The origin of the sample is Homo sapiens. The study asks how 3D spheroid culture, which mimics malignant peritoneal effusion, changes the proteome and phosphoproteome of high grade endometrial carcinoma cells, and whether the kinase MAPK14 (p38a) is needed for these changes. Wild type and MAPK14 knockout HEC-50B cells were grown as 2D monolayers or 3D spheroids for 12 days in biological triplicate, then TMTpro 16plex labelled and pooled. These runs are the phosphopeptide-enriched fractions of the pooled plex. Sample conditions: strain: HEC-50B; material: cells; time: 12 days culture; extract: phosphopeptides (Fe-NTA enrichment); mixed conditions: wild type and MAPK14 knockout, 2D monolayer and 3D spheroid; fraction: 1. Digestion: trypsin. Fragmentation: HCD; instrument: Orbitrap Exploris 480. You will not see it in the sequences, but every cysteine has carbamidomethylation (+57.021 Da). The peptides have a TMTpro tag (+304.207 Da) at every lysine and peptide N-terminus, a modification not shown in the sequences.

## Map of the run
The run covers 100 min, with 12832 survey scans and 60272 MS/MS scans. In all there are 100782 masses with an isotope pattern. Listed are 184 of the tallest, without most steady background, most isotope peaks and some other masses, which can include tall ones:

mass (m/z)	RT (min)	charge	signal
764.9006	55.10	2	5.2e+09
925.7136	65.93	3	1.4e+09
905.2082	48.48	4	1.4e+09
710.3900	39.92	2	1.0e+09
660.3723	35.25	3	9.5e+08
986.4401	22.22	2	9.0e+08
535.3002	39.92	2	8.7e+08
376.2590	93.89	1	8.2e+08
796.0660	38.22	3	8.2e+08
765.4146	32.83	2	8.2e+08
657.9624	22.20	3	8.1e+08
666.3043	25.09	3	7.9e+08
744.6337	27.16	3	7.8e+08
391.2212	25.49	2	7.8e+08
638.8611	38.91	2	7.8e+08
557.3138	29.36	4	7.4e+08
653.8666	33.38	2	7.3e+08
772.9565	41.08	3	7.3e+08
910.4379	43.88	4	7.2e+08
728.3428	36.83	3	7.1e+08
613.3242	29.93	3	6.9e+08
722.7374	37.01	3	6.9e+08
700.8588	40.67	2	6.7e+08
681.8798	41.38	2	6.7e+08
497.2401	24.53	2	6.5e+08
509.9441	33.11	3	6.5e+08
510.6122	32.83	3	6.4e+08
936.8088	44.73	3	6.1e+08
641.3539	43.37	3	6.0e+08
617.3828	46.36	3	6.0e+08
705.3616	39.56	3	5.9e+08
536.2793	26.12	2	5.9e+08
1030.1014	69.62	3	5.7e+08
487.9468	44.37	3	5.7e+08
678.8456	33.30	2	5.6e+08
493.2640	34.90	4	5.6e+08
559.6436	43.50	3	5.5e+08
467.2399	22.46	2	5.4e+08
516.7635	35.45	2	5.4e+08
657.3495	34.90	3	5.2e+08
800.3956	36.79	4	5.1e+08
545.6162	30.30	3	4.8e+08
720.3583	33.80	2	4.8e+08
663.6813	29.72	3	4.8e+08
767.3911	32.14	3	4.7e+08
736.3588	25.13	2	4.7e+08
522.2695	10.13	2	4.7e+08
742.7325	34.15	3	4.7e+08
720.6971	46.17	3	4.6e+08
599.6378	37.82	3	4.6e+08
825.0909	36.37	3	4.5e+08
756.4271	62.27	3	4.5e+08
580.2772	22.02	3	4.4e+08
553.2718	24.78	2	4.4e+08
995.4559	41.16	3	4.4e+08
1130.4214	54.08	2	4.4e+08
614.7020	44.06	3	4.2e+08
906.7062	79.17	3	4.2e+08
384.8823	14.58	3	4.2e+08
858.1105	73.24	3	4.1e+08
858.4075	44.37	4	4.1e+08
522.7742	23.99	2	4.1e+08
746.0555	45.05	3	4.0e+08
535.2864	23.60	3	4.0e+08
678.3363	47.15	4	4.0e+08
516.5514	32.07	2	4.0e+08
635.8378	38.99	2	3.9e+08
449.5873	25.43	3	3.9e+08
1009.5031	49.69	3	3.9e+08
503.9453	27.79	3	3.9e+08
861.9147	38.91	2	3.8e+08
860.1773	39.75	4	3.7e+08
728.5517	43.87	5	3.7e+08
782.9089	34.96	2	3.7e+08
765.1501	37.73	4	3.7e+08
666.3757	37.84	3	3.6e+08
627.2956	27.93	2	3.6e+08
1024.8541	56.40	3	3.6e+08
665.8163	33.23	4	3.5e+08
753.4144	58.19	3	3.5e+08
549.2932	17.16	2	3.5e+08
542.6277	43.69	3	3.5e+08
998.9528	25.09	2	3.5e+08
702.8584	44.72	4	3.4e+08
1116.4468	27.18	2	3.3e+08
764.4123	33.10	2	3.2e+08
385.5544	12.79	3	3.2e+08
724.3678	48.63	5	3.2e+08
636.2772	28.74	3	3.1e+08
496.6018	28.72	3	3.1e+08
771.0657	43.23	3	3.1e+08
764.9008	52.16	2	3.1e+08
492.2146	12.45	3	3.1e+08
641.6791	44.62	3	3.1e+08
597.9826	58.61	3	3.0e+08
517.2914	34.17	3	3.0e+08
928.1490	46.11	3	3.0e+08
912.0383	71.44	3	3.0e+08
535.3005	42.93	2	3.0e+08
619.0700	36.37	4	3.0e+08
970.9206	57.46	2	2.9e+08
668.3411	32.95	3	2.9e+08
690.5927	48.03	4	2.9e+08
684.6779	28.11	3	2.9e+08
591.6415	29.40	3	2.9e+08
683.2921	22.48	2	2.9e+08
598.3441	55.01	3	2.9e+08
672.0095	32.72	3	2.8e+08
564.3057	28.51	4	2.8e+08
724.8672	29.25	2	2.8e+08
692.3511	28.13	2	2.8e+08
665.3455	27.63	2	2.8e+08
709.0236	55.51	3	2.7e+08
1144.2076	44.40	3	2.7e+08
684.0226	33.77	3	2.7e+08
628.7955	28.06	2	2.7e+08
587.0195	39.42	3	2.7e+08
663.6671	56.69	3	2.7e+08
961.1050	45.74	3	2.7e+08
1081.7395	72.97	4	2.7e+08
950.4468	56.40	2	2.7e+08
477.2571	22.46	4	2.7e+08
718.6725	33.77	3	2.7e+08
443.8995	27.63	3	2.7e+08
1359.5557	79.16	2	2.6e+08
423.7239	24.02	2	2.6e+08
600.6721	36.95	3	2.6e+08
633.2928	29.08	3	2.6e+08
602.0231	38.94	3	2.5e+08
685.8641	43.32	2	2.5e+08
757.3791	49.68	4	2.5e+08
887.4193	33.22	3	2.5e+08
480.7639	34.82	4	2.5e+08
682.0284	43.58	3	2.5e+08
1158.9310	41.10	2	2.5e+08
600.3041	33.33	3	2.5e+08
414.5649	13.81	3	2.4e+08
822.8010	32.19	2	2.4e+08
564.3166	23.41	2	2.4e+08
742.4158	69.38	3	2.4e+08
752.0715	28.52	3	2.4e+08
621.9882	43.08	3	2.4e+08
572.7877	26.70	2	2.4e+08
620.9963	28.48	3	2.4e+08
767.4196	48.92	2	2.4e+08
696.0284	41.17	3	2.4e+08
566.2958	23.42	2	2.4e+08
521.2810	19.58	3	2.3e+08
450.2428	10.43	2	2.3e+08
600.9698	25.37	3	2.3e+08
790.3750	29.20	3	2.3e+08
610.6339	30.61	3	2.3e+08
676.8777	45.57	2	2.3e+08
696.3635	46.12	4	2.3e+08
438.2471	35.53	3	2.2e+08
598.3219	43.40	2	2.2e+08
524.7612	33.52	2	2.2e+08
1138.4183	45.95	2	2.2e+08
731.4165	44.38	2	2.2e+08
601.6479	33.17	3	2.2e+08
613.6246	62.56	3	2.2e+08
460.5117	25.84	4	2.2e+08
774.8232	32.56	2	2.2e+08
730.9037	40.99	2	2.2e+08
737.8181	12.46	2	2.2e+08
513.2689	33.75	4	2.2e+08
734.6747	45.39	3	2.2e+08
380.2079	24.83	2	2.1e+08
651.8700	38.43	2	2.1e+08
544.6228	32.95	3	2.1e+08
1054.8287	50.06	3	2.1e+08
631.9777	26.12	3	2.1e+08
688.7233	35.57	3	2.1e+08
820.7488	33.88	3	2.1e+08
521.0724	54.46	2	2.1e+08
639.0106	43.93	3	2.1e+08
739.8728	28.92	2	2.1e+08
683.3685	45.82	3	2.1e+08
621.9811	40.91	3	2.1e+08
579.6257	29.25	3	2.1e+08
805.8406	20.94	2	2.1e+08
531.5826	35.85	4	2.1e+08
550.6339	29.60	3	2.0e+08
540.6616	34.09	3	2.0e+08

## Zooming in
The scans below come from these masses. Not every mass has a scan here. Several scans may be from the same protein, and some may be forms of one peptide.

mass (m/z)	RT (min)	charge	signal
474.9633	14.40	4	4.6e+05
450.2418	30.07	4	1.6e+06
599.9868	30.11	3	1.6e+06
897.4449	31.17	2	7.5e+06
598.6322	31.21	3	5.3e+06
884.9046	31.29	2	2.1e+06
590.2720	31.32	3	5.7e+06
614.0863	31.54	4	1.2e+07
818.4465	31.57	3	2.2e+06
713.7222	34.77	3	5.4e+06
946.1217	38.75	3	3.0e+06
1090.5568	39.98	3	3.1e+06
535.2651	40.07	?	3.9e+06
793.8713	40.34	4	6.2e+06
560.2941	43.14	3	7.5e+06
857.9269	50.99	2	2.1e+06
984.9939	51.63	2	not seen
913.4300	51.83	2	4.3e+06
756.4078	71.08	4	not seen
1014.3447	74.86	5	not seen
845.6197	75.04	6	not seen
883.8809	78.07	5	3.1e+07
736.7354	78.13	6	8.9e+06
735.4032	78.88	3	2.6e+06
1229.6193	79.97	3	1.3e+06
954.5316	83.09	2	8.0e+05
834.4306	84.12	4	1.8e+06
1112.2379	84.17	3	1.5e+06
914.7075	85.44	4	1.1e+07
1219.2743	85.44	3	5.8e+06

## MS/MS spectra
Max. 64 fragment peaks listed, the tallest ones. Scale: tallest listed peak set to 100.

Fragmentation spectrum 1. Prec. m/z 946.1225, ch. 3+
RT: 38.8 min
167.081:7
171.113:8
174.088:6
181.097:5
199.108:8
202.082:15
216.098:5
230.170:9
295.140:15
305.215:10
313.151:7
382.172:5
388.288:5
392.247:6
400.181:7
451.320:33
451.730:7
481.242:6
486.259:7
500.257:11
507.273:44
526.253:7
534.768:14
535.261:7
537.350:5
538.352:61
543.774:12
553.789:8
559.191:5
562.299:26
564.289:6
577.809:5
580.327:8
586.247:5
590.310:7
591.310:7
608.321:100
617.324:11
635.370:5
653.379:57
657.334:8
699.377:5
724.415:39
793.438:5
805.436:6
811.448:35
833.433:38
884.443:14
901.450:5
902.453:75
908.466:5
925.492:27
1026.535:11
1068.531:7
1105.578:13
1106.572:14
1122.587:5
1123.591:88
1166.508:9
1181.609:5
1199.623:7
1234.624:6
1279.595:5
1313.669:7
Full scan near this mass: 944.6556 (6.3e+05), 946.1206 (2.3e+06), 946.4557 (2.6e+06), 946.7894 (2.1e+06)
Labelled peaks:
y1 +K 451.320
y2 +S 538.352
y3 +D 653.379
y4 +A 724.415
y5 +S 811.448
y6 +N 925.492
y7 +T 1026.535
y8 +P 1123.591
y8^2 562.299
b1 +S 392.247
b2 +D 507.273
b3 +T 608.321
b5 +PQ 833.433
y3-H2O 635.370
y5-H2O 793.438
y6-NH3 908.466
y8-H2O 1105.578
y8-NH3 1106.572
y8-NH3^2 553.789
y9-NH3 1234.624
y9-H2O^2 617.324
b3-H2O 590.310
b6-H3PO4 902.453
b8-H2O 1166.508
b9-H3PO4 1199.623
b9-H2O 1279.595
b10-H3PO4 1313.669
a3 580.327
a5 805.436
int TP-CO 171.113
int NS-CO 174.088
int TP-H2O 181.097
int TP 199.108
int NS 202.082
int SQ 216.098
int SQP-H2O 295.140
int SQP 313.151
int SSQP 400.181
int PTNSAD 586.247
whole tag 305.215
Top hit: SDTPQS(ph)PSLNSSQPTNSADSK [almost certain, 99%]

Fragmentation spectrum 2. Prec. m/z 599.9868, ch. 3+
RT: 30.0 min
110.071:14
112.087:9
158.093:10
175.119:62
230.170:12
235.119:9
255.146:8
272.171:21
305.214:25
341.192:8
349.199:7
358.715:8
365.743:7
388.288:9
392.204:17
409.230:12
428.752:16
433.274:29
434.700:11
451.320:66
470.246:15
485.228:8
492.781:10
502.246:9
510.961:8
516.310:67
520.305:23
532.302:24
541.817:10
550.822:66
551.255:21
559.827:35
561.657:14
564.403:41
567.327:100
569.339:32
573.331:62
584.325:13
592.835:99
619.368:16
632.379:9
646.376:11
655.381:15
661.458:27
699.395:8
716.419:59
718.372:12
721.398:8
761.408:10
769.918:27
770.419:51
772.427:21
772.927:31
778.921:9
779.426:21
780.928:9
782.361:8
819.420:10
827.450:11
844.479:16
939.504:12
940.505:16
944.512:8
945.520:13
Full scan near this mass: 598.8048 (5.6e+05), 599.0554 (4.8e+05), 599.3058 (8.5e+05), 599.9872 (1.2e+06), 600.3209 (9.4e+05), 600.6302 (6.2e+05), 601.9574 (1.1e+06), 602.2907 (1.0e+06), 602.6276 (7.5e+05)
Labelled peaks:
y1 +R 175.119
y3 +PH 409.230
y5 +PL 619.368
y6 +P 716.419
y6^2 358.715
y7 +Q 844.479
y10^2 +PSR 592.835
b1 +Q 433.274
y1-NH3 158.093
y3-NH3 392.204
y6-NH3 699.395
y7-NH3 827.450
y10-NH3^2 584.325
b2-H3PO4 516.310
b5-H3PO4^2 428.752
b6-H3PO4^2 492.781
b9-H3PO4^2 646.376
p-H3PO4^3 567.327
int PSR 341.192
imm H 110.071
imm R-NH3 112.087
whole tag 305.214
Top hit: QT(ph)PSRQPPLPHR [almost certain, 98%]

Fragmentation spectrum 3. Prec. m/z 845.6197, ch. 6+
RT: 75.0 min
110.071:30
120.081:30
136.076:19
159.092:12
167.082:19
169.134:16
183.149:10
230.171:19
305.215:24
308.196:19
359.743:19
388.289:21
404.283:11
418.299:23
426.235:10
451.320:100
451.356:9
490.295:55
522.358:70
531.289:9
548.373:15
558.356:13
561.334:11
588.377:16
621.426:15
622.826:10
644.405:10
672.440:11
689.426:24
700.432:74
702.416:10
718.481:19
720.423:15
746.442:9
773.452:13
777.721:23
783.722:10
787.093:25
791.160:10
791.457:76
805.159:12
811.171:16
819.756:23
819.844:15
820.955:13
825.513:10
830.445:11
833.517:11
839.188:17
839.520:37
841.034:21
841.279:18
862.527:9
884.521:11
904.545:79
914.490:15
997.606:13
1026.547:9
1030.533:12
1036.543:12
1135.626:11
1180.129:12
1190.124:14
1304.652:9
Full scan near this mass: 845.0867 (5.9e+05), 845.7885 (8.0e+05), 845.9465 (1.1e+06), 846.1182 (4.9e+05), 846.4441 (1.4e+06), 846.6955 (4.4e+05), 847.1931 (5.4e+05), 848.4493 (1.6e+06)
Labelled peaks:
y1 +K 451.320
y2 +A 522.358
y3 +V 621.426
y4 +P 718.481
y4^2 359.743
y6 +GS 862.527
y18^2 1135.626
b2 +NA 490.295
b4 +PL 700.432
b6 +PS 884.521
b7 +L 997.606
a4 672.440
int PLP 308.196
int PSLQ 426.235
int PNK 644.405
imm H 110.071
imm F 120.081
whole tag 305.215
Top hit: NAPLPSLQN(deam)GPNT(ph)PNKPSSPPPPQQFVVQHSLFGSPVAK with an M+1 precursor [about even, 55%]; or NAPLPSLQNGPN(deam)T(ph)PNKPSSPPPPQQFVVQHSLFGSPVAK with an M+1 precursor [less likely, 10%]; or NAPLPSLQNGPNT(ph)PN(deam)KPSSPPPPQQFVVQHSLFGSPVAK with an M+1 precursor [less likely, 10%]; or NAPLPSLQNGPNTPNKPSS(ph)PPPPQQFVVQHSLFGSPVAK with an M+2 precursor [less likely, 5%]

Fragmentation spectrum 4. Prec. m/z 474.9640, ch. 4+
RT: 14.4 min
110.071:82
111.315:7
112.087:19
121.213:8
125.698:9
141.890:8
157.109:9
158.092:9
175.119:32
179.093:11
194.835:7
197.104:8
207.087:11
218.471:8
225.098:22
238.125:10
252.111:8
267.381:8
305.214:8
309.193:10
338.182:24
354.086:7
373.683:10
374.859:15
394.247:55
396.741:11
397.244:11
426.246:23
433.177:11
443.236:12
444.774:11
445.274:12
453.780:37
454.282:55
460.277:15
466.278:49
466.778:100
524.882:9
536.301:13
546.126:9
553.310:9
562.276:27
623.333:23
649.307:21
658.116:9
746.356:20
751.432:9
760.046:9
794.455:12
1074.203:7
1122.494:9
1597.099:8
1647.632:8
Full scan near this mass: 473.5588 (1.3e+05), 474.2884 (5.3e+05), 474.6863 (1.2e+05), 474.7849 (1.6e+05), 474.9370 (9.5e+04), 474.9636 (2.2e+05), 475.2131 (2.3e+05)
Labelled peaks:
y1 +R 175.119
y2 +Y 338.182
y3^2 +H 238.125
y4 +S 562.276
y5 +S 649.307
y6 +P 746.356
y6^2 373.683
b3 +SSG 536.301
b4 +S 623.333
y1-H2O 157.109
y1-NH3 158.092
imm H 110.071
imm R-NH3 112.087
whole tag 305.214
Top hit: SSGSHSHS(ph)PSSHYR [more likely than not, 75%]; or SSGSHS(ph)HSPSSHYR [less likely, 25%]

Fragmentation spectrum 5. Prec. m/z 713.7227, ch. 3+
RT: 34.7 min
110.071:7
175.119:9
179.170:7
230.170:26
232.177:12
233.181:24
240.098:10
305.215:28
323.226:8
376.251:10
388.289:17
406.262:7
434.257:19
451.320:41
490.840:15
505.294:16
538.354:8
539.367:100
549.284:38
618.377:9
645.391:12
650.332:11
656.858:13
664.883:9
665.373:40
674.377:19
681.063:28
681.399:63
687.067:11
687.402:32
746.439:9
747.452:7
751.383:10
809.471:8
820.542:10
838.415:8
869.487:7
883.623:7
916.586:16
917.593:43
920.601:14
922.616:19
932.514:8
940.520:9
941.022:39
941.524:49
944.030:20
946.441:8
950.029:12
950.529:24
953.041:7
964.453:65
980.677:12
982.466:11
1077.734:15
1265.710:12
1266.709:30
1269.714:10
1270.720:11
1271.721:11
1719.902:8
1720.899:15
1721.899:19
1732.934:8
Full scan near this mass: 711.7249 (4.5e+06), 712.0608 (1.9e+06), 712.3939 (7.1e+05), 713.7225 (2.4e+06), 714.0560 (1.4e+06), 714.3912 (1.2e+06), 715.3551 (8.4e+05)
Labelled peaks:
y1 +K 451.320
y2 +K 883.623
y3 +P 980.677
y3^2 490.840
y4 +P 1077.734
y4^2 539.367
b1 +E 434.257
b2 +D 549.284
b3 +T 650.332
b4 +T 751.383
b5 +S 838.415
b7-H3PO4 964.453
a1 406.262
p-H3PO4^3 681.063
whole tag 305.215
p-H3PO4^3 isotope 681.399
Top hit: EDTTSGS(ph)PPKK [highly likely, 95%]

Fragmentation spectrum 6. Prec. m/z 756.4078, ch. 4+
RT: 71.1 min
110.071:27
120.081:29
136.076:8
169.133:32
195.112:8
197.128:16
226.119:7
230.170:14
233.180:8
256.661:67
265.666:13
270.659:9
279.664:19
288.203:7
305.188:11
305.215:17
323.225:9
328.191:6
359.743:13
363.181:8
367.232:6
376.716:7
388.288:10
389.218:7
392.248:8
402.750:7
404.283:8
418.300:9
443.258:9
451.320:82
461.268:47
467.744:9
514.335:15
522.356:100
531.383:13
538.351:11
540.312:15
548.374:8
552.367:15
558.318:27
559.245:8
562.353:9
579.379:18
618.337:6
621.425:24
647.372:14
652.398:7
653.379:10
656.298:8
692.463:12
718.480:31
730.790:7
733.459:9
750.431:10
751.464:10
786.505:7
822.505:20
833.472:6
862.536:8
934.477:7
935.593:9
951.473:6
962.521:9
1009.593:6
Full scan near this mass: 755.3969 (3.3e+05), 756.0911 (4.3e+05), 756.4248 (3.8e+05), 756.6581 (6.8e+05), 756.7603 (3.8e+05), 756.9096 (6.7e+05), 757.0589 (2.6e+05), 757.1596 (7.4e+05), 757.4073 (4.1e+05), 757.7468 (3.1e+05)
Labelled peaks:
y1 +K 451.320
y2 +A 522.356
y3 +V 621.425
y4 +P 718.480
y4^2 359.743
y6 +GS 862.536
y7 +F 1009.593
b1 +S 392.248
b2 +S(ph) 559.245
b3 +P 656.298
b2-H3PO4 461.268
int PV-CO 169.133
int PP 195.112
int PV 197.128
int PQ 226.119
int PPPP 389.218
imm H 110.071
imm F 120.081
whole tag 305.215
Top hit: SS(ph)PPPPQQFVVQHSLFGSPVAK [highly likely, 90%]

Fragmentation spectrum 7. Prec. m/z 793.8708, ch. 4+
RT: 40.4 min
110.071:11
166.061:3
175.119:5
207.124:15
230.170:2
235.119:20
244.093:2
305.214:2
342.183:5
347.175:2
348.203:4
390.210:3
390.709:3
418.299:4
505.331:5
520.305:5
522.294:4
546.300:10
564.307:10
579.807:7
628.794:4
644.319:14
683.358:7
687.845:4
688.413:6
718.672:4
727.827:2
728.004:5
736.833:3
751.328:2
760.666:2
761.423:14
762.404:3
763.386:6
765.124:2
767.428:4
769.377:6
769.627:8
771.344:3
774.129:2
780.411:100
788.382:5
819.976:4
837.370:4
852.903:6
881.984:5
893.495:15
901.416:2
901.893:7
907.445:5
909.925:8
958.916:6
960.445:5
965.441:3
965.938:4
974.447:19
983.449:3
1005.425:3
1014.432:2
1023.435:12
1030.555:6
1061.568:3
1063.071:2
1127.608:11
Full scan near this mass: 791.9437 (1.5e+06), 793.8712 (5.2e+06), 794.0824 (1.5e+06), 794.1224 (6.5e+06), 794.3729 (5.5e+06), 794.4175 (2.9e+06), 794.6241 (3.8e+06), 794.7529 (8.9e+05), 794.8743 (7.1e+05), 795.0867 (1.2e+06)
Labelled peaks:
y1 +R 175.119
y3 +SQ 390.210
y5 +GV 546.300
y6 +H 683.358
y6^2 342.183
y7 +P 780.411
y7^2 390.709
y8 +L 893.495
y9 +H 1030.555
y10 +P 1127.608
y10^2 564.307
b1 +L 418.299
b2 +S 505.331
b8^2 628.794
b10^2 +SE 736.833
b12^2 +SN 837.370
b13^2 +E 901.893
b14^2 +N 958.916
b15^2 +E 1023.435
b17^3 +PH 760.666
y7-H2O 762.404
y7-NH3 763.386
b7-H3PO4^2 522.294
b8-H3PO4^2 579.807
b10-H3PO4^2 687.845
b10-H2O^2 727.827
b11-H2O^2 771.344
b12-H3PO4^2 788.382
b13-H3PO4^2 852.903
b14-H3PO4^2 909.925
b15-H3PO4^2 974.447
b15-H2O^2 1014.432
p-H3PO4^4 769.377
int PH-CO 207.124
int PH 235.119
int NE 244.093
int PHL 348.203
imm H 110.071
whole tag 305.214
p-H3PO4^4 isotope 769.627
Top hit: LSPERSS(ph)DSESNENEPHLPHGVSQR [about even, 50%]; or LSPERS(ph)SDSESNENEPHLPHGVSQR [about even, 45%]

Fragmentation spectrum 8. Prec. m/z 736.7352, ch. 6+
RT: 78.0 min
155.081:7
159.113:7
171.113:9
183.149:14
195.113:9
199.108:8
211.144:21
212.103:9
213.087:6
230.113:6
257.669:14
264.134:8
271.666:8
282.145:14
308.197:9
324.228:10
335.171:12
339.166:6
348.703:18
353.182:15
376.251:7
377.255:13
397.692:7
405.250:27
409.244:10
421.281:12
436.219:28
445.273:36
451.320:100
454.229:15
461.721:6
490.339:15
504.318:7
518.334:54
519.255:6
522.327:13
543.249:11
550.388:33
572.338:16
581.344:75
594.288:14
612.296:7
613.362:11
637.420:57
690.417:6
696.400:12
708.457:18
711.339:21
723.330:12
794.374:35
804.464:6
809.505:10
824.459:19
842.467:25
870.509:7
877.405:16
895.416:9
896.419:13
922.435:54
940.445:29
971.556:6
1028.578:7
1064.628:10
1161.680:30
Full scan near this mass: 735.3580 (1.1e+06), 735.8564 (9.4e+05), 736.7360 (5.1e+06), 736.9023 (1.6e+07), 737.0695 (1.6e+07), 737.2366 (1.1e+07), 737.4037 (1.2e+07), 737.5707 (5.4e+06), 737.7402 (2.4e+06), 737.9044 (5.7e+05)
Labelled peaks:
y1 +K 451.320
y2 +V 550.388
y3 +S 637.420
y4 +A 708.457
y5 +T 809.505
y8 +PSA 1064.628
y9 +P 1161.680
y9^2 581.344
b1 +A 376.251
b2 +S(ph) 543.249
b4 +PA 711.339
b6 +TQ 940.445
y9-H2O^2 572.338
b2-H3PO4 445.273
b4-H3PO4 613.362
b5-H2O 794.374
b6-H3PO4 842.467
b6-H2O 922.435
int GP 155.081
int PT-CO 171.113
int PL-CO 183.149
int PP 195.113
int PT 199.108
int PL 211.144
int GGP 212.103
int PD 213.087
int TQ 230.113
int PPS-H2O 264.134
int PPS 282.145
int PPL 308.197
int PLL 324.228
int PPSA 353.182
int PPPL 405.250
int PTPL 409.244
int PPLL 421.281
int PPSAT 454.229
int PPPLL 518.334
int PTPLL 522.327
Top hit: AS(ph)PATQPPPLLPPSATGPDATVGGPAPTPLLPPSATASVK [highly likely, 90%]

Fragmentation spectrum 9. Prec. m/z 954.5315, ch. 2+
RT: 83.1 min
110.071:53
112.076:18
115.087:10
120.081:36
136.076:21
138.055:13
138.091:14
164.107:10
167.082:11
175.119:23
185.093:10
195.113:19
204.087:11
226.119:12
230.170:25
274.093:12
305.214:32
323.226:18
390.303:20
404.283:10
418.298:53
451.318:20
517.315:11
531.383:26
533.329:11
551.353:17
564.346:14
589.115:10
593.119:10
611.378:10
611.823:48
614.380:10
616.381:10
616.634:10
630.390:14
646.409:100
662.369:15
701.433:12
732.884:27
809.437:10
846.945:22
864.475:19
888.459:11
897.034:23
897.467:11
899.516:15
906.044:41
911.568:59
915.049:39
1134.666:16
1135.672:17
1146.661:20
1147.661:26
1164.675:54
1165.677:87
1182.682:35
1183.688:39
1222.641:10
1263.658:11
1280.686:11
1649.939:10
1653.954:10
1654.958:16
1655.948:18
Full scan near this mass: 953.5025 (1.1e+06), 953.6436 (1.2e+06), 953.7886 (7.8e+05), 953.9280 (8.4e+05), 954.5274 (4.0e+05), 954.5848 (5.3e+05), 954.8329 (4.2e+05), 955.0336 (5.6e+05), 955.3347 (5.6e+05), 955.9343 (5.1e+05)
Labelled peaks:
y1 +R 175.119
y5 517.315
y6 +L 630.390
y7 +A 701.433
y9 +PL 911.568
b1 +L 418.298
b2 +L 531.383
b3 +D 646.409
y12-H3PO4 1164.675
b6-H3PO4 899.516
a1 390.303
whole tag 305.214
Top hit: LLDPSS(ph)PLALALSAR [more likely than not, 70%]; or LLDPS(ph)SPLALALSAR [less likely, 25%]

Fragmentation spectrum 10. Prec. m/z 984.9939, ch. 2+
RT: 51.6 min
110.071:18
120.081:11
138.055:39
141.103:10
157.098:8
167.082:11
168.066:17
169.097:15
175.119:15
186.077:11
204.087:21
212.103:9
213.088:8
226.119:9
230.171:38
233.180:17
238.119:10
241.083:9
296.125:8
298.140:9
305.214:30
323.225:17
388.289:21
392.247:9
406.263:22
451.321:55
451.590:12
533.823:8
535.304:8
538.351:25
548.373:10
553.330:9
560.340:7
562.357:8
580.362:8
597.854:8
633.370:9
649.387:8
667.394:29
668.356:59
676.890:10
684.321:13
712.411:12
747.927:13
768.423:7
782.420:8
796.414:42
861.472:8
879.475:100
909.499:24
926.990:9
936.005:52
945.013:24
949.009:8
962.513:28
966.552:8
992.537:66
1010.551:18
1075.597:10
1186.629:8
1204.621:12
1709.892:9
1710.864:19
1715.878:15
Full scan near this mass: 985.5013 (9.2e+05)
Labelled peaks:
y1 +K 451.321
y2 +S 538.351
y3 +E 667.394
y4 +D 782.420
y5 +P 879.475
b1 +T 406.263
b2 +F 553.330
b3 +D 668.356
b4 +Q 796.414
b5 +L 909.499
y3-H2O 649.387
y6-H3PO4 962.513
y7-H3PO4 1075.597
b6-H3PO4 992.537
b8-H3PO4 1204.621
a4 768.423
p-H3PO4^2 936.005
int PD 213.088
imm F 120.081
whole tag 305.214
Top hit: TFDQLT(ph)PDESK [almost certain, 99%]

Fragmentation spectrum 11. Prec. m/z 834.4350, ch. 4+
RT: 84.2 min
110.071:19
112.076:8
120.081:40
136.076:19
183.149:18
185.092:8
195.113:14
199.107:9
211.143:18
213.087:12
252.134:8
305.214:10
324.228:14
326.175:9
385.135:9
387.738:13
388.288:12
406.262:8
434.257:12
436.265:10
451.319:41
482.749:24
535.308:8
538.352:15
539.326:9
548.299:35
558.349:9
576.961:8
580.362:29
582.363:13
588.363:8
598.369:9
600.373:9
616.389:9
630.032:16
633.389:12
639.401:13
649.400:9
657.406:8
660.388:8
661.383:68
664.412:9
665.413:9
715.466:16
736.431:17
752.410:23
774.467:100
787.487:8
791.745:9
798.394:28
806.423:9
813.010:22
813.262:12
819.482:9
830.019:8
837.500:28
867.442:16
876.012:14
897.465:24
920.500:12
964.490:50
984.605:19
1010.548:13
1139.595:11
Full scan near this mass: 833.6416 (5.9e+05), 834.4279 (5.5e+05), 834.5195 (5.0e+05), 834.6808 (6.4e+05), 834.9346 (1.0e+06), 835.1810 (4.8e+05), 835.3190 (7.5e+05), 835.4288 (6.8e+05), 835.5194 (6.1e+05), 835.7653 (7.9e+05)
Labelled peaks:
y1 +K 451.319
y2 +E 580.362
y4 +GD 752.410
y5 +D 867.442
y6 +P 964.490
y6^2 482.749
b1 +E 434.257
b2 +N 548.299
b3 +I 661.383
b4 +I 774.467
b6 +PL 984.605
a1 406.262
a3 633.389
int IP-CO 183.149
int PD-CO 185.092
int TP 199.107
int IP 211.143
int PD 213.087
int IIP 324.228
int PDGD 385.135
imm F 120.081
whole tag 305.214
Top hit: ENIIPLLVTS(ph)NSDQFLTTPDGDEK [less likely, 25%]; or ENIIPLLVTSNS(ph)DQFLTTPDGDEK [less likely, 25%]; or ENIIPLLVTSNSDQFLTT(ph)PDGDEK [less likely, 20%]; or ENIIPLLVTSNSDQFLT(ph)TPDGDEK [less likely, 10%]

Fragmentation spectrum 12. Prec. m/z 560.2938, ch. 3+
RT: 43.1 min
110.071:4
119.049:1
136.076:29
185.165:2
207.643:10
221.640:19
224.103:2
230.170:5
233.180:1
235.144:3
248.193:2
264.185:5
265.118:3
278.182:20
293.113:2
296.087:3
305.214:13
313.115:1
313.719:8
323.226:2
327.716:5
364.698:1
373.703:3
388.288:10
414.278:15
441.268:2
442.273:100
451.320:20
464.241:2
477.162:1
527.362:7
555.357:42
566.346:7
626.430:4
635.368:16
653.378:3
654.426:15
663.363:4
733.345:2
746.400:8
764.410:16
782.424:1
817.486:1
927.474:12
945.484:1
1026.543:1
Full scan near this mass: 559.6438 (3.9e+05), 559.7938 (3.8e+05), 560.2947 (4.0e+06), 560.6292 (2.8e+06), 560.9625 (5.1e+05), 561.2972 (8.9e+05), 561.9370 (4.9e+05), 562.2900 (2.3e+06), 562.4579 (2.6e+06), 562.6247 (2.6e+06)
Labelled peaks:
y1 +K 451.320
y2 +D 566.346
y3 +S(ph) 733.345
b1 +H 442.273
b1^2 221.640
b2 +L 555.357
b2^2 278.182
b3 +V 654.426
b3^2 327.716
b4 +Y 817.486
y3-H3PO4 635.368
y4-H3PO4 764.410
y5-H3PO4 927.474
y5-H3PO4^2 464.241
y6-H3PO4 1026.543
a1 414.278
a2 527.362
a3 626.430
int YE-CO 265.118
int YE 293.113
imm H 110.071
imm Y 136.076
whole tag 305.214
Top hit: HLVYES(ph)DK [almost certain, 99%]

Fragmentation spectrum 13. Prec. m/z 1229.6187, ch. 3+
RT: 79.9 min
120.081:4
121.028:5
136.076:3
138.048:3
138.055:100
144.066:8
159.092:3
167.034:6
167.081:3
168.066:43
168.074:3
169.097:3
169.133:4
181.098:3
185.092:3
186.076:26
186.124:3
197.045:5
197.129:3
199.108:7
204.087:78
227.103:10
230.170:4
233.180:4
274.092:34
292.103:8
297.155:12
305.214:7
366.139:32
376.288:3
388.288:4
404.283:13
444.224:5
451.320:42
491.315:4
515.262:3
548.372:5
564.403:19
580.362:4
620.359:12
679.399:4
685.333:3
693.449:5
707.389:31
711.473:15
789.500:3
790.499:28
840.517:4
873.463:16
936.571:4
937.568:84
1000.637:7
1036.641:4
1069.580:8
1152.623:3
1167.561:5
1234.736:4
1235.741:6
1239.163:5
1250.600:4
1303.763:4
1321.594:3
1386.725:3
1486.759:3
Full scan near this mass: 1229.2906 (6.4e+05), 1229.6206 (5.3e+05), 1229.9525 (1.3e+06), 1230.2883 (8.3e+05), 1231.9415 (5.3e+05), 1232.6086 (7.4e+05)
Labelled peaks:
y1 +K 451.320
y2 +L 564.403
y3 +F 711.473
y4 +E 840.517
y5 +P 937.568
y6 +V 1036.641
y8 +PT 1234.736
b1 +V 404.283
b2 +S 491.315
b3 +E 620.359
b4 +S 707.389
b8 1167.561
y9-H3PO4 1303.763
b6-H3PO4 873.463
b8-H3PO4 1069.580
b9-H2O 1250.600
b12-H3PO4 1486.759
a1 376.288
a4 679.399
int PAQ 297.155
int PAQF 444.224
int PAQFA 515.262
imm F 120.081
whole tag 305.214
y8 isotope 1235.741
Top hit: VSESPS(ph)PVTTNTPAQFASVS(ph)PTVPEFLK with an M+1 precursor [highly likely, 85%]; or VSESPS(ph)PVTTNTPAQFAS(ph)VSPTVPEFLK with an M+1 precursor [less likely, 10%]

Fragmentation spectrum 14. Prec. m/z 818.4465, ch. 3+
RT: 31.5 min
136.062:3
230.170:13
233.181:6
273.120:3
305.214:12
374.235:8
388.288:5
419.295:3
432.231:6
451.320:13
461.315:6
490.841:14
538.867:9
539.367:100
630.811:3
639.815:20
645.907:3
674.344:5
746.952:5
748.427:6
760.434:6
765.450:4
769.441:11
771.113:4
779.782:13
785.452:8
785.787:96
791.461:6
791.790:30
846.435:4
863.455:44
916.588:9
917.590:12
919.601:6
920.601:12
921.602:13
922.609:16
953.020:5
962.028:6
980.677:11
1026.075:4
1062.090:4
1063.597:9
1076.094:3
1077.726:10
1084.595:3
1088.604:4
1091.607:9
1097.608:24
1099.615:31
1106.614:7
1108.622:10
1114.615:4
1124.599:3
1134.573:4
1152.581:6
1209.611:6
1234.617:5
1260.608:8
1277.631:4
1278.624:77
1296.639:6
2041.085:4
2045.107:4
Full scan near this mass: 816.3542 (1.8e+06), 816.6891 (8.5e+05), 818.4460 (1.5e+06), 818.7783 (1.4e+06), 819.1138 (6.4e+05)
Relative to scan 5, the neutral mass is about 314.17 Da heavier. Recurring here: that scan's y1, y3, y3^2, y4 and y4^2. Shifted by that mass: that scan's b1 to 748.427 (b4 here), b2 to 863.455 (b5 here), b5 to 1152.581 (b8 here).
Labelled peaks:
y1 +K 451.320
y3 +PK 980.677
y3^2 490.841
y4 +P 1077.726
y4^2 539.367
b1 +R 461.315
b4 +ASE 748.427
b5 +D 863.455
b5^2 432.231
b8 +TTS 1152.581
b9 +G 1209.611
y7-H3PO4^2 645.907
y9-H3PO4^2 746.952
b5-NH3 846.435
b8-H2O 1134.573
b10-H3PO4 1278.624
b10-H3PO4^2 639.815
b13-H3PO4^2 953.020
p-H3PO4^3 785.787
whole tag 305.214
Top hit: RASEDTTSGS(ph)PPKK [almost certain, 99%]

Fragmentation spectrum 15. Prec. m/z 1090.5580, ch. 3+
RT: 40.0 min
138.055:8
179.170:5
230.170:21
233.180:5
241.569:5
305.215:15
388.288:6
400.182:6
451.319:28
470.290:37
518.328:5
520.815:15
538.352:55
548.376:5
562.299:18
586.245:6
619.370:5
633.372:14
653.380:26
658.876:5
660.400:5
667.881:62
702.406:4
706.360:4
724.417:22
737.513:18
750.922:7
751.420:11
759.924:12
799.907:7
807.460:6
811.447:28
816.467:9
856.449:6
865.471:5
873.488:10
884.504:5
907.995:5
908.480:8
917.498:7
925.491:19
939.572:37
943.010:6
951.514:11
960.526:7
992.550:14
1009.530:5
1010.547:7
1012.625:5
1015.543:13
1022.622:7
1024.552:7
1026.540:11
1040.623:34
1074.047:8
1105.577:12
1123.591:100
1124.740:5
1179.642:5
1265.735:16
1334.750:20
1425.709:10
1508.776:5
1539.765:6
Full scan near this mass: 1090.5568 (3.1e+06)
Labelled peaks:
y1 +K 451.319
y2 +S 538.352
y3 +D 653.380
y4 +A 724.417
y5 +S 811.447
y6 +N 925.491
y7 +T 1026.540
y8 +P 1123.591
y8^2 562.299
y11 +SSQ 1425.709
y12 +N 1539.765
b1 +K 737.513
b3 +SD 939.572
b3^2 470.290
b4 +T 1040.623
b4^2 520.815
b6 +PQ 1265.735
b6^2 633.372
y8-H2O 1105.577
b4-H2O 1022.622
b7-H3PO4 1334.750
b7-H3PO4^2 667.881
b9-H3PO4^2 759.924
b9-H2O^2 799.907
b10-H3PO4^2 816.467
b10-H2O^2 856.449
b11-H3PO4^2 873.488
b13-H3PO4^2 960.526
b14-H3PO4^2 1024.552
a4 1012.625
int SSQP 400.182
int PTNSAD 586.245
whole tag 305.215
Top hit: KSDTPQS(ph)PSLNSSQPTNSADSK with an M+1 precursor [almost certain, 98%]

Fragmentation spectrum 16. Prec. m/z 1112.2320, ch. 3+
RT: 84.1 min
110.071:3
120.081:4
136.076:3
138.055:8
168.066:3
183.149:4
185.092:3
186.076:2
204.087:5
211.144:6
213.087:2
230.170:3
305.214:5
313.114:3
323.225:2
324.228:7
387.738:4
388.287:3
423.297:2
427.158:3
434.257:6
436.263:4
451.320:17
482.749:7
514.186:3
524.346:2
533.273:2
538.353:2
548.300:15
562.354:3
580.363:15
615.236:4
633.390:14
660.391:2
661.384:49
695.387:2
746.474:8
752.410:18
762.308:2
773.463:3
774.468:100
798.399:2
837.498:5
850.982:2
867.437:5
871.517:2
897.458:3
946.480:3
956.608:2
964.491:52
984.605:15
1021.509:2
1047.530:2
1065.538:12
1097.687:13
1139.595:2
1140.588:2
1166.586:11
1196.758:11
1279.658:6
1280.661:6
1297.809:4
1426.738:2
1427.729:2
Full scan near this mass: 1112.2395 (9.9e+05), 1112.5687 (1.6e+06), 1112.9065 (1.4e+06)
Labelled peaks:
y1 +K 451.320
y2 +E 580.363
y3 +D 695.387
y4 +G 752.410
y5 +D 867.437
y6 +P 964.491
y6^2 482.749
y7 +T 1065.538
y7^2 533.273
y8 +T 1166.586
y10 +FL 1426.738
b1 +E 434.257
b2 +N 548.300
b3 +I 661.384
b4 +I 774.468
b5 +P 871.517
b6 +L 984.605
b7 +L 1097.687
b8 +V 1196.758
b9 +T 1297.809
y2-H2O 562.354
y6-H2O 946.480
y7-H2O 1047.530
a3 633.390
a4 746.474
a6 956.608
int IP-CO 183.149
int PD-CO 185.092
int IP 211.144
int PD 213.087
int IIP 324.228
int PLLV 423.297
int PLLVT 524.346
imm F 120.081
whole tag 305.214
y10 isotope 1427.729
Top hit: ENIIPLLVTS(ph)NSDQFLTTPDGDEK [about even, 55%]; or ENIIPLLVTSNS(ph)DQFLTTPDGDEK [about even, 45%]

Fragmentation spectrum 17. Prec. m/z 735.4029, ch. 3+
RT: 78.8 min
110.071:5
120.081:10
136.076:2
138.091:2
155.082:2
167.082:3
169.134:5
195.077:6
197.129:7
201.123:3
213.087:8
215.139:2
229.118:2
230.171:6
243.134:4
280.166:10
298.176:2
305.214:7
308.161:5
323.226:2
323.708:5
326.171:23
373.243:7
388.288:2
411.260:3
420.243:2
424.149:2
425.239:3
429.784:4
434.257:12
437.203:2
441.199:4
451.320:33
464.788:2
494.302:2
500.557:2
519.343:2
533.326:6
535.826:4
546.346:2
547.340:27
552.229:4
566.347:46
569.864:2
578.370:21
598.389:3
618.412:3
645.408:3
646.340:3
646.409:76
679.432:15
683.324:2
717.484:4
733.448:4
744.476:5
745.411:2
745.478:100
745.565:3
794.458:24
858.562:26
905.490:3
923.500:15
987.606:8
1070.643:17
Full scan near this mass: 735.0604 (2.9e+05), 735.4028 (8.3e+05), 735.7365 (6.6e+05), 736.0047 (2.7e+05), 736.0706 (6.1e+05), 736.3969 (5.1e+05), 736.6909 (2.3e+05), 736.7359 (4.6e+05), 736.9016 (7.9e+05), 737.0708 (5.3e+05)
Labelled peaks:
y1 +K 451.320
y2 +D 566.347
y3 +I 679.432
y4 +D 794.458
y5 +E 923.500
b1 +E 434.257
b2 +I 547.340
b3 +V 646.409
b4 +V 745.478
b5 +L 858.562
b6 +E 987.606
y5-H2O 905.490
b7-H3PO4 1070.643
a2 519.343
a3 618.412
a4 717.484
int DI-CO 201.123
int LE-CO 215.139
int DI 229.118
int LE 243.134
int LET(ph) 424.149
whole tag 305.214
Top hit: EIVVLET(ph)LEDIDK [almost certain, 99%]

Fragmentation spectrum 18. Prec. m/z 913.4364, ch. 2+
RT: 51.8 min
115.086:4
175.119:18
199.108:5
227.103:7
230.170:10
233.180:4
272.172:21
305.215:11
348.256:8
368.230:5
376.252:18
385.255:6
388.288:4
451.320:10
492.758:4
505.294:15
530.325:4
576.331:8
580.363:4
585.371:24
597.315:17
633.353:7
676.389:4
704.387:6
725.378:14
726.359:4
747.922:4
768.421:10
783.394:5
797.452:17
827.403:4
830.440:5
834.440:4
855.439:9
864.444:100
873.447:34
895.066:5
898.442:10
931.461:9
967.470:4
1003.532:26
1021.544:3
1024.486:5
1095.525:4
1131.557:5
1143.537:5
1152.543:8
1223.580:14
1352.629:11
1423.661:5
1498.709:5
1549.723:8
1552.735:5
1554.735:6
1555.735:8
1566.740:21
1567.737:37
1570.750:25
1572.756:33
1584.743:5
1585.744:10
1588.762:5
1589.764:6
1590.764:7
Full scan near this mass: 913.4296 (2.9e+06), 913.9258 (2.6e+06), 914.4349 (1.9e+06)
Labelled peaks:
y1 +R 175.119
y3 +PL 385.255
y5 +SL 585.371
y7 +PD 797.452
b1 +A 376.252
b4 +SFD 725.378
y3-NH3 368.230
y9-H3PO4 1003.532
b6-H3PO4 931.461
b8-H3PO4 1143.537
a1 348.256
whole tag 305.215
Top hit: ASFDHS(ph)PDSLPLR [highly likely, 90%]

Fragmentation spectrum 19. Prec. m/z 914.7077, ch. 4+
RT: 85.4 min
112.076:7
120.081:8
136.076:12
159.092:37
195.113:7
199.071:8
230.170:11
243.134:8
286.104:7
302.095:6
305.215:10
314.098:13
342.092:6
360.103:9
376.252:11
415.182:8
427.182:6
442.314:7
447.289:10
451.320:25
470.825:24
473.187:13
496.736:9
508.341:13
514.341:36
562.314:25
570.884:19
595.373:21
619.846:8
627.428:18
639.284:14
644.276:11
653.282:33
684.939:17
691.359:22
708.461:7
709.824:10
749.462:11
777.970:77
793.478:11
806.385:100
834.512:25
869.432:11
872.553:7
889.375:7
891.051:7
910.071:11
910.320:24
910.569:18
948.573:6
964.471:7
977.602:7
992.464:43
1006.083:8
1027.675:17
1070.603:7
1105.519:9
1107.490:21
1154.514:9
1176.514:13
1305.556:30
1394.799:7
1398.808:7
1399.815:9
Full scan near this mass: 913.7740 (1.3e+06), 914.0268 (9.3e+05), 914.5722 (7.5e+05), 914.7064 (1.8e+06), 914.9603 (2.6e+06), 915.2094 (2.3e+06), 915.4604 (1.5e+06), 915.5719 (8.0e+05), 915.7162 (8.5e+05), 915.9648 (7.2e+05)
Labelled peaks:
y1 +K 451.320
y2^2 +K 442.314
y3^2 +G 470.825
y4 +S 1027.675
y4^2 514.341
y5^2 +L 570.884
y6^2 +L 627.428
y7^2 +D 684.939
y8^2 +E 749.462
y9^2 +G 777.970
y10^2 +L 834.512
y11^2 +L 891.051
y12^2 +D 948.573
y13^2 +D 1006.083
y14^2 +E 1070.603
b1 +A 376.252
b2 +A 447.289
b3 +D 562.314
b4 +E 691.359
b5 +D 806.385
b6 +W 992.464
b7 +D 1107.490
b8-H3PO4 1176.514
b9-H3PO4 1305.556
a6 964.471
int EL 243.134
int DED-H2O 342.092
int DED 360.103
int LGED 415.182
int LEDD 473.187
imm W 159.092
whole tag 305.215
Top hit: AADEDWDS(ph)ELEDDLLGEDLLSGKK [almost certain, 99%]

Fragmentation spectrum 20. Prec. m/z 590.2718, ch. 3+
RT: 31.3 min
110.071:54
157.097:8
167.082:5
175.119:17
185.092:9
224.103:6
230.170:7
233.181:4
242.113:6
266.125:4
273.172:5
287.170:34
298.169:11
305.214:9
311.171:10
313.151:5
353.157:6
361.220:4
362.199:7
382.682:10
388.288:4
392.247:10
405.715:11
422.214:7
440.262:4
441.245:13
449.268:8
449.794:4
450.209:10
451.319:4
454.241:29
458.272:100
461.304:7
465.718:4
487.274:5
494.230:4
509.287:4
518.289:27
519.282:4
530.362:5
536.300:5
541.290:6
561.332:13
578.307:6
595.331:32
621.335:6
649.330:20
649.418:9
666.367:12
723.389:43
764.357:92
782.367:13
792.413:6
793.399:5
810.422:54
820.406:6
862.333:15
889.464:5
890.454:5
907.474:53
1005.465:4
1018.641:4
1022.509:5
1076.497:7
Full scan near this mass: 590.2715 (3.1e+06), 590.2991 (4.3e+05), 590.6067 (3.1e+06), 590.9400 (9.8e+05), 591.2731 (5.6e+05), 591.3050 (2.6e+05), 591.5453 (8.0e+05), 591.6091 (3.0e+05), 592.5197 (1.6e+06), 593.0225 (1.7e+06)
Labelled peaks:
y1 +R 175.119
y3 +SV 361.220
y4 +P 458.272
y5 +H 595.331
y5^2 298.169
y6 +A 666.367
y7 +G 723.389
y7^2 362.199
y8 +S 810.422
y8^2 405.715
y9 +P 907.474
y9^2 454.241
y10 +D 1022.509
b1 +S 392.247
b2 +G 449.268
b5 +S(ph)MD 862.333
y4-H2O 440.262
y4-NH3 441.245
y5-NH3 578.307
y8-H2O 792.413
y8-NH3 793.399
y9-H2O 889.464
y9-NH3 890.454
b3-H3PO4 518.289
b4-H3PO4 649.330
b5-H3PO4 764.357
b8-H3PO4 1005.465
b9-H3PO4 1076.497
int PS-CO 157.097
int PS-H2O 167.082
int PS 185.092
int PSG-H2O 224.103
int PSG 242.113
int GAH 266.125
int PSGA 313.151
int SGAH 353.157
int PSGAH 450.209
imm H 110.071
whole tag 305.214
Top hit: SGS(ph)MDPSGAHPSVR [almost certain, 99%]

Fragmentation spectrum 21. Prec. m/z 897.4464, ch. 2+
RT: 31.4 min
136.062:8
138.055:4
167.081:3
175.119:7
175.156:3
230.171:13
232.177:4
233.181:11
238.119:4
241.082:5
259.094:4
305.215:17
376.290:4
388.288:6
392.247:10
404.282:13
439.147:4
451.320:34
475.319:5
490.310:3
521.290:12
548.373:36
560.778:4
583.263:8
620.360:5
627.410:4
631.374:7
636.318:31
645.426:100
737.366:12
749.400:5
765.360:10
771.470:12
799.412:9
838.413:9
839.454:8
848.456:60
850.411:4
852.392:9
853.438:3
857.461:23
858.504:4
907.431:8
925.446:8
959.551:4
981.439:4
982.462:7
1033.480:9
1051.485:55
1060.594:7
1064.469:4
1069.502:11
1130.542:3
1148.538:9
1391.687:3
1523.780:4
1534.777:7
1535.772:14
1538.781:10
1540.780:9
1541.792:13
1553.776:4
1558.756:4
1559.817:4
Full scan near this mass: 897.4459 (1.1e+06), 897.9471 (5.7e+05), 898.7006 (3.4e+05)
Labelled peaks:
y1 +K 451.320
y2 +P 548.373
y3 +P 645.426
b1 +S 392.247
b2 +E 521.290
b3 +D 636.318
b4 +T 737.366
b5 +T 838.413
b6 +S 925.446
b7 +G 982.462
y5-H3PO4 771.470
y6-H3PO4 858.504
y7-H3PO4 959.551
y8-H3PO4 1060.594
b6-H2O 907.431
b8-H3PO4 1051.485
b9-H3PO4 1148.538
p-H3PO4^2 848.456
whole tag 305.215
Top hit: SEDTTSGS(ph)PPK [almost certain, 99%]

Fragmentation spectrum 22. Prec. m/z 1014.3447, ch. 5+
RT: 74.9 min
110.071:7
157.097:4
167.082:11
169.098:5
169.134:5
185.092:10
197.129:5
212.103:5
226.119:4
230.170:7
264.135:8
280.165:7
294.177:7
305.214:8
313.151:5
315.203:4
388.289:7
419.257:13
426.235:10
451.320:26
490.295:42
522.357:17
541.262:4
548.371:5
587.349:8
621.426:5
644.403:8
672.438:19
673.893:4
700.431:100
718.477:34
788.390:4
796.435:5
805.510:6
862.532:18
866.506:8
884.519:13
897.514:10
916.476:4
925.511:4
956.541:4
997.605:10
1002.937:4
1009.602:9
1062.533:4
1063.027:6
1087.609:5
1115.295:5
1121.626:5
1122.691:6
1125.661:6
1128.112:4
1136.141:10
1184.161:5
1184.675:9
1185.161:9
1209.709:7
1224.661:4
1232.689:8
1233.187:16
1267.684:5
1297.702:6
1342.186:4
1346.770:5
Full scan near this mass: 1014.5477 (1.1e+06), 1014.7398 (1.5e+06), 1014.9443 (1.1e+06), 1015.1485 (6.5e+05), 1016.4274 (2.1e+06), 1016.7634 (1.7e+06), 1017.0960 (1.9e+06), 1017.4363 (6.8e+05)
Relative to scan 6, the neutral mass is about 2045.09 Da heavier. Recurring here: that scan's y1, y2, y3, y4, y6 and y7.
Labelled peaks:
y1 +K 451.320
y2 +A 522.357
y3 +V 621.426
y4 +P 718.477
y5 +S 805.510
y6 +G 862.532
y7 +F 1009.602
y8 +L 1122.691
y9 +S 1209.709
y10 +H 1346.770
y10^2 673.893
y19^2 1184.161
y20^2 +P 1232.689
b1 +N 419.257
b2 +A 490.295
b3 +P 587.349
b4 +L 700.431
b6 +PS 884.519
b7 +L 997.605
b8 +Q 1125.661
b10 +N(deam)G 1297.702
y21-NH3^2 1267.684
b6-H2O 866.506
b20-H2O^2 1342.186
a4 672.438
int PS-CO 157.097
int PS-H2O 167.082
int AP 169.098
int PV-CO 169.134
int PS 185.092
int PV 197.129
int PN 212.103
int PQ 226.119
int PSLQ 426.235
int PSLQN(deam) 541.262
int PNK 644.403
imm H 110.071
whole tag 305.214
y20^2 isotope 1233.187
Top hit: NAPLPSLQN(deam)GPNT(ph)PNKPSSPPPPQQFVVQHSLFGSPVAK [more likely than not, 80%]

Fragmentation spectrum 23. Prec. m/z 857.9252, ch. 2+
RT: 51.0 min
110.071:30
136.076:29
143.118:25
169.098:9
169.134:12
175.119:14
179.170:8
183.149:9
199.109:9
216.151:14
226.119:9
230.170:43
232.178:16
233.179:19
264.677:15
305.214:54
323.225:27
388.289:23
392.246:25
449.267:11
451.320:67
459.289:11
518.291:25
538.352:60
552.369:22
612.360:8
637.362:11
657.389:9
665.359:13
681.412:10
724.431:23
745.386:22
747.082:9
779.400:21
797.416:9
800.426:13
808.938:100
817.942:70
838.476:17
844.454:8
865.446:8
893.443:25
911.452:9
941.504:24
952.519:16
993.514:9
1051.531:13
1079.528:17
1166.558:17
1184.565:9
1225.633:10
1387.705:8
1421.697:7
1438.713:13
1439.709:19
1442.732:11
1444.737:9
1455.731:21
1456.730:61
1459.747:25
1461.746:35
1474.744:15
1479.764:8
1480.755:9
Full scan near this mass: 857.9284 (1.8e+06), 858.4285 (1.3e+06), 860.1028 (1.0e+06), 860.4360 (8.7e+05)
Labelled peaks:
y1 +K 451.320
y2 +S 538.352
y3 +W 724.431
y4 +N 838.476
y5 +N 952.519
b1 +S 392.246
b2 +G 449.267
y8-H3PO4 1225.633
b3-H3PO4 518.291
b4-H3PO4 665.359
b5-H3PO4 779.400
b6-H3PO4 893.443
b7-H3PO4 1079.528
b8-H3PO4 1166.558
p-H3PO4^2 808.938
whole tag 305.214
Top hit: SGS(ph)FNNWSK [almost certain, 99%]

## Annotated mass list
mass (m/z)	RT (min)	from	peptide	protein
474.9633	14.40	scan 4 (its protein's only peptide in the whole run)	SSGSHSHS(ph)PSSHYR (site uncertain)	MTSS1 (rests on one peptide)
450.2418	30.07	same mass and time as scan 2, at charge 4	QT(ph)PSRQPPLPHR	KHDRBS1
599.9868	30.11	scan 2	QT(ph)PSRQPPLPHR	KHDRBS1
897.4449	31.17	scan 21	SEDTTSGS(ph)PPK	API5
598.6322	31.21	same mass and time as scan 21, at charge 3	SEDTTSGS(ph)PPK	API5
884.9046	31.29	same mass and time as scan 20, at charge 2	SGS(ph)MDPSGAHPSVR	KHDRBS1
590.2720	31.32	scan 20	SGS(ph)MDPSGAHPSVR	KHDRBS1
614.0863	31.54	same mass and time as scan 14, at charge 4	RASEDTTSGS(ph)PPKK	API5
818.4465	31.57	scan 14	RASEDTTSGS(ph)PPKK	API5
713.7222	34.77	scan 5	EDTTSGS(ph)PPKK	API5
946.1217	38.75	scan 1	SDTPQS(ph)PSLNSSQPTNSADSK	SHANK2
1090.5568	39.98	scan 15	KSDTPQS(ph)PSLNSSQPTNSADSK with an M+1 precursor	SHANK2
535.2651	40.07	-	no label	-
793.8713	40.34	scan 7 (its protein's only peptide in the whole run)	LSPERSS(ph)DSESNENEPHLPHGVSQR (site uncertain)	ELAC2 (rests on one peptide)
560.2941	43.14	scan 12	HLVYES(ph)DK	RCN1
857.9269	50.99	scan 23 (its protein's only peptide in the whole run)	SGS(ph)FNNWSK	PRKAB1 (rests on one peptide)
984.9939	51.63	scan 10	TFDQLT(ph)PDESK	RCN1
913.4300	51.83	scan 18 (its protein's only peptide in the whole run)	ASFDHS(ph)PDSLPLR	KDM1B (rests on one peptide)
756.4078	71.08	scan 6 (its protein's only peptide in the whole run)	SS(ph)PPPPQQFVVQHSLFGSPVAK	MRTFB (rests on one peptide)
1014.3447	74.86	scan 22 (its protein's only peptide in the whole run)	NAPLPSLQN(deam)GPNT(ph)PNKPSSPPPPQQFVVQHSLFGSPVAK (uncertain)	MRTFB, if the peptide is right (rests on one peptide)
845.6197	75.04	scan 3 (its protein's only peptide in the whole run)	NAPLPSLQN(deam)GPNT(ph)PNKPSSPPPPQQFVVQHSLFGSPVAK with an M+1 precursor (uncertain)	MRTFB, if the peptide is right (rests on one peptide)
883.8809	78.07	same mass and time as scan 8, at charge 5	AS(ph)PATQPPPLLPPSATGPDATVGGPAPTPLLPPSATASVK	KHDRBS1
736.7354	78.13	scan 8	AS(ph)PATQPPPLLPPSATGPDATVGGPAPTPLLPPSATASVK	KHDRBS1
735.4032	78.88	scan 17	EIVVLET(ph)LEDIDK	RCN1
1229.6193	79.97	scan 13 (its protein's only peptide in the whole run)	VSESPS(ph)PVTTNTPAQFASVS(ph)PTVPEFLK with an M+1 precursor (site uncertain)	MRTFB (rests on one peptide)
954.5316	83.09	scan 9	LLDPSS(ph)PLALALSAR (site uncertain)	SHANK2
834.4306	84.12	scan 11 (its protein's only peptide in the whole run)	ENIIPLLVTS(ph)NSDQFLTTPDGDEK (only a guess)	TAPT1, if the peptide is right (rests on one peptide)
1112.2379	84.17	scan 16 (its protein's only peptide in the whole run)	ENIIPLLVTS(ph)NSDQFLTTPDGDEK (site uncertain)	TAPT1 (rests on one peptide)
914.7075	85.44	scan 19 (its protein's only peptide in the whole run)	AADEDWDS(ph)ELEDDLLGEDLLSGKK	RBM33 (rests on one peptide)
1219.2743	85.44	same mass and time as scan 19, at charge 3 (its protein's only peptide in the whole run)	AADEDWDS(ph)ELEDDLLGEDLLSGKK	RBM33 (rests on one peptide)

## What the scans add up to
- Scans 1, 9 and 15: 3 peptides of SH3 and multiple ankyrin repeat domains protein 2 (SHANK2, Q9UPX8). These scans cover residues 1209-1223 and 1442-1463 of its 1849 residues.
- Scans 2, 8 and 20: 3 peptides of KH domain-containing, RNA-binding, signal transduction-associated protein 1 (KHDRBS1, Q07666). These scans cover residues 18-43 and 57-96 of its 443 residues.
- Scans 5, 14 and 21: 3 peptides of Apoptosis inhibitor 5 (API5, Q9BZZ5). These scans cover residues 455-468 of its 524 residues.
- Scans 6 and 13: 2 peptides of Myocardin-related transcription factor B (MRTFB, Q9ULH7). These scans cover residues 206-233 and 846-867 of its 1088 residues. Scans 3 and 22 may belong here too.
- Scans 10, 12 and 17: 3 peptides of Reticulocalbin-1 (RCN1, Q15293). These scans cover residues 71-81, 205-217 and 287-294 of its 331 residues.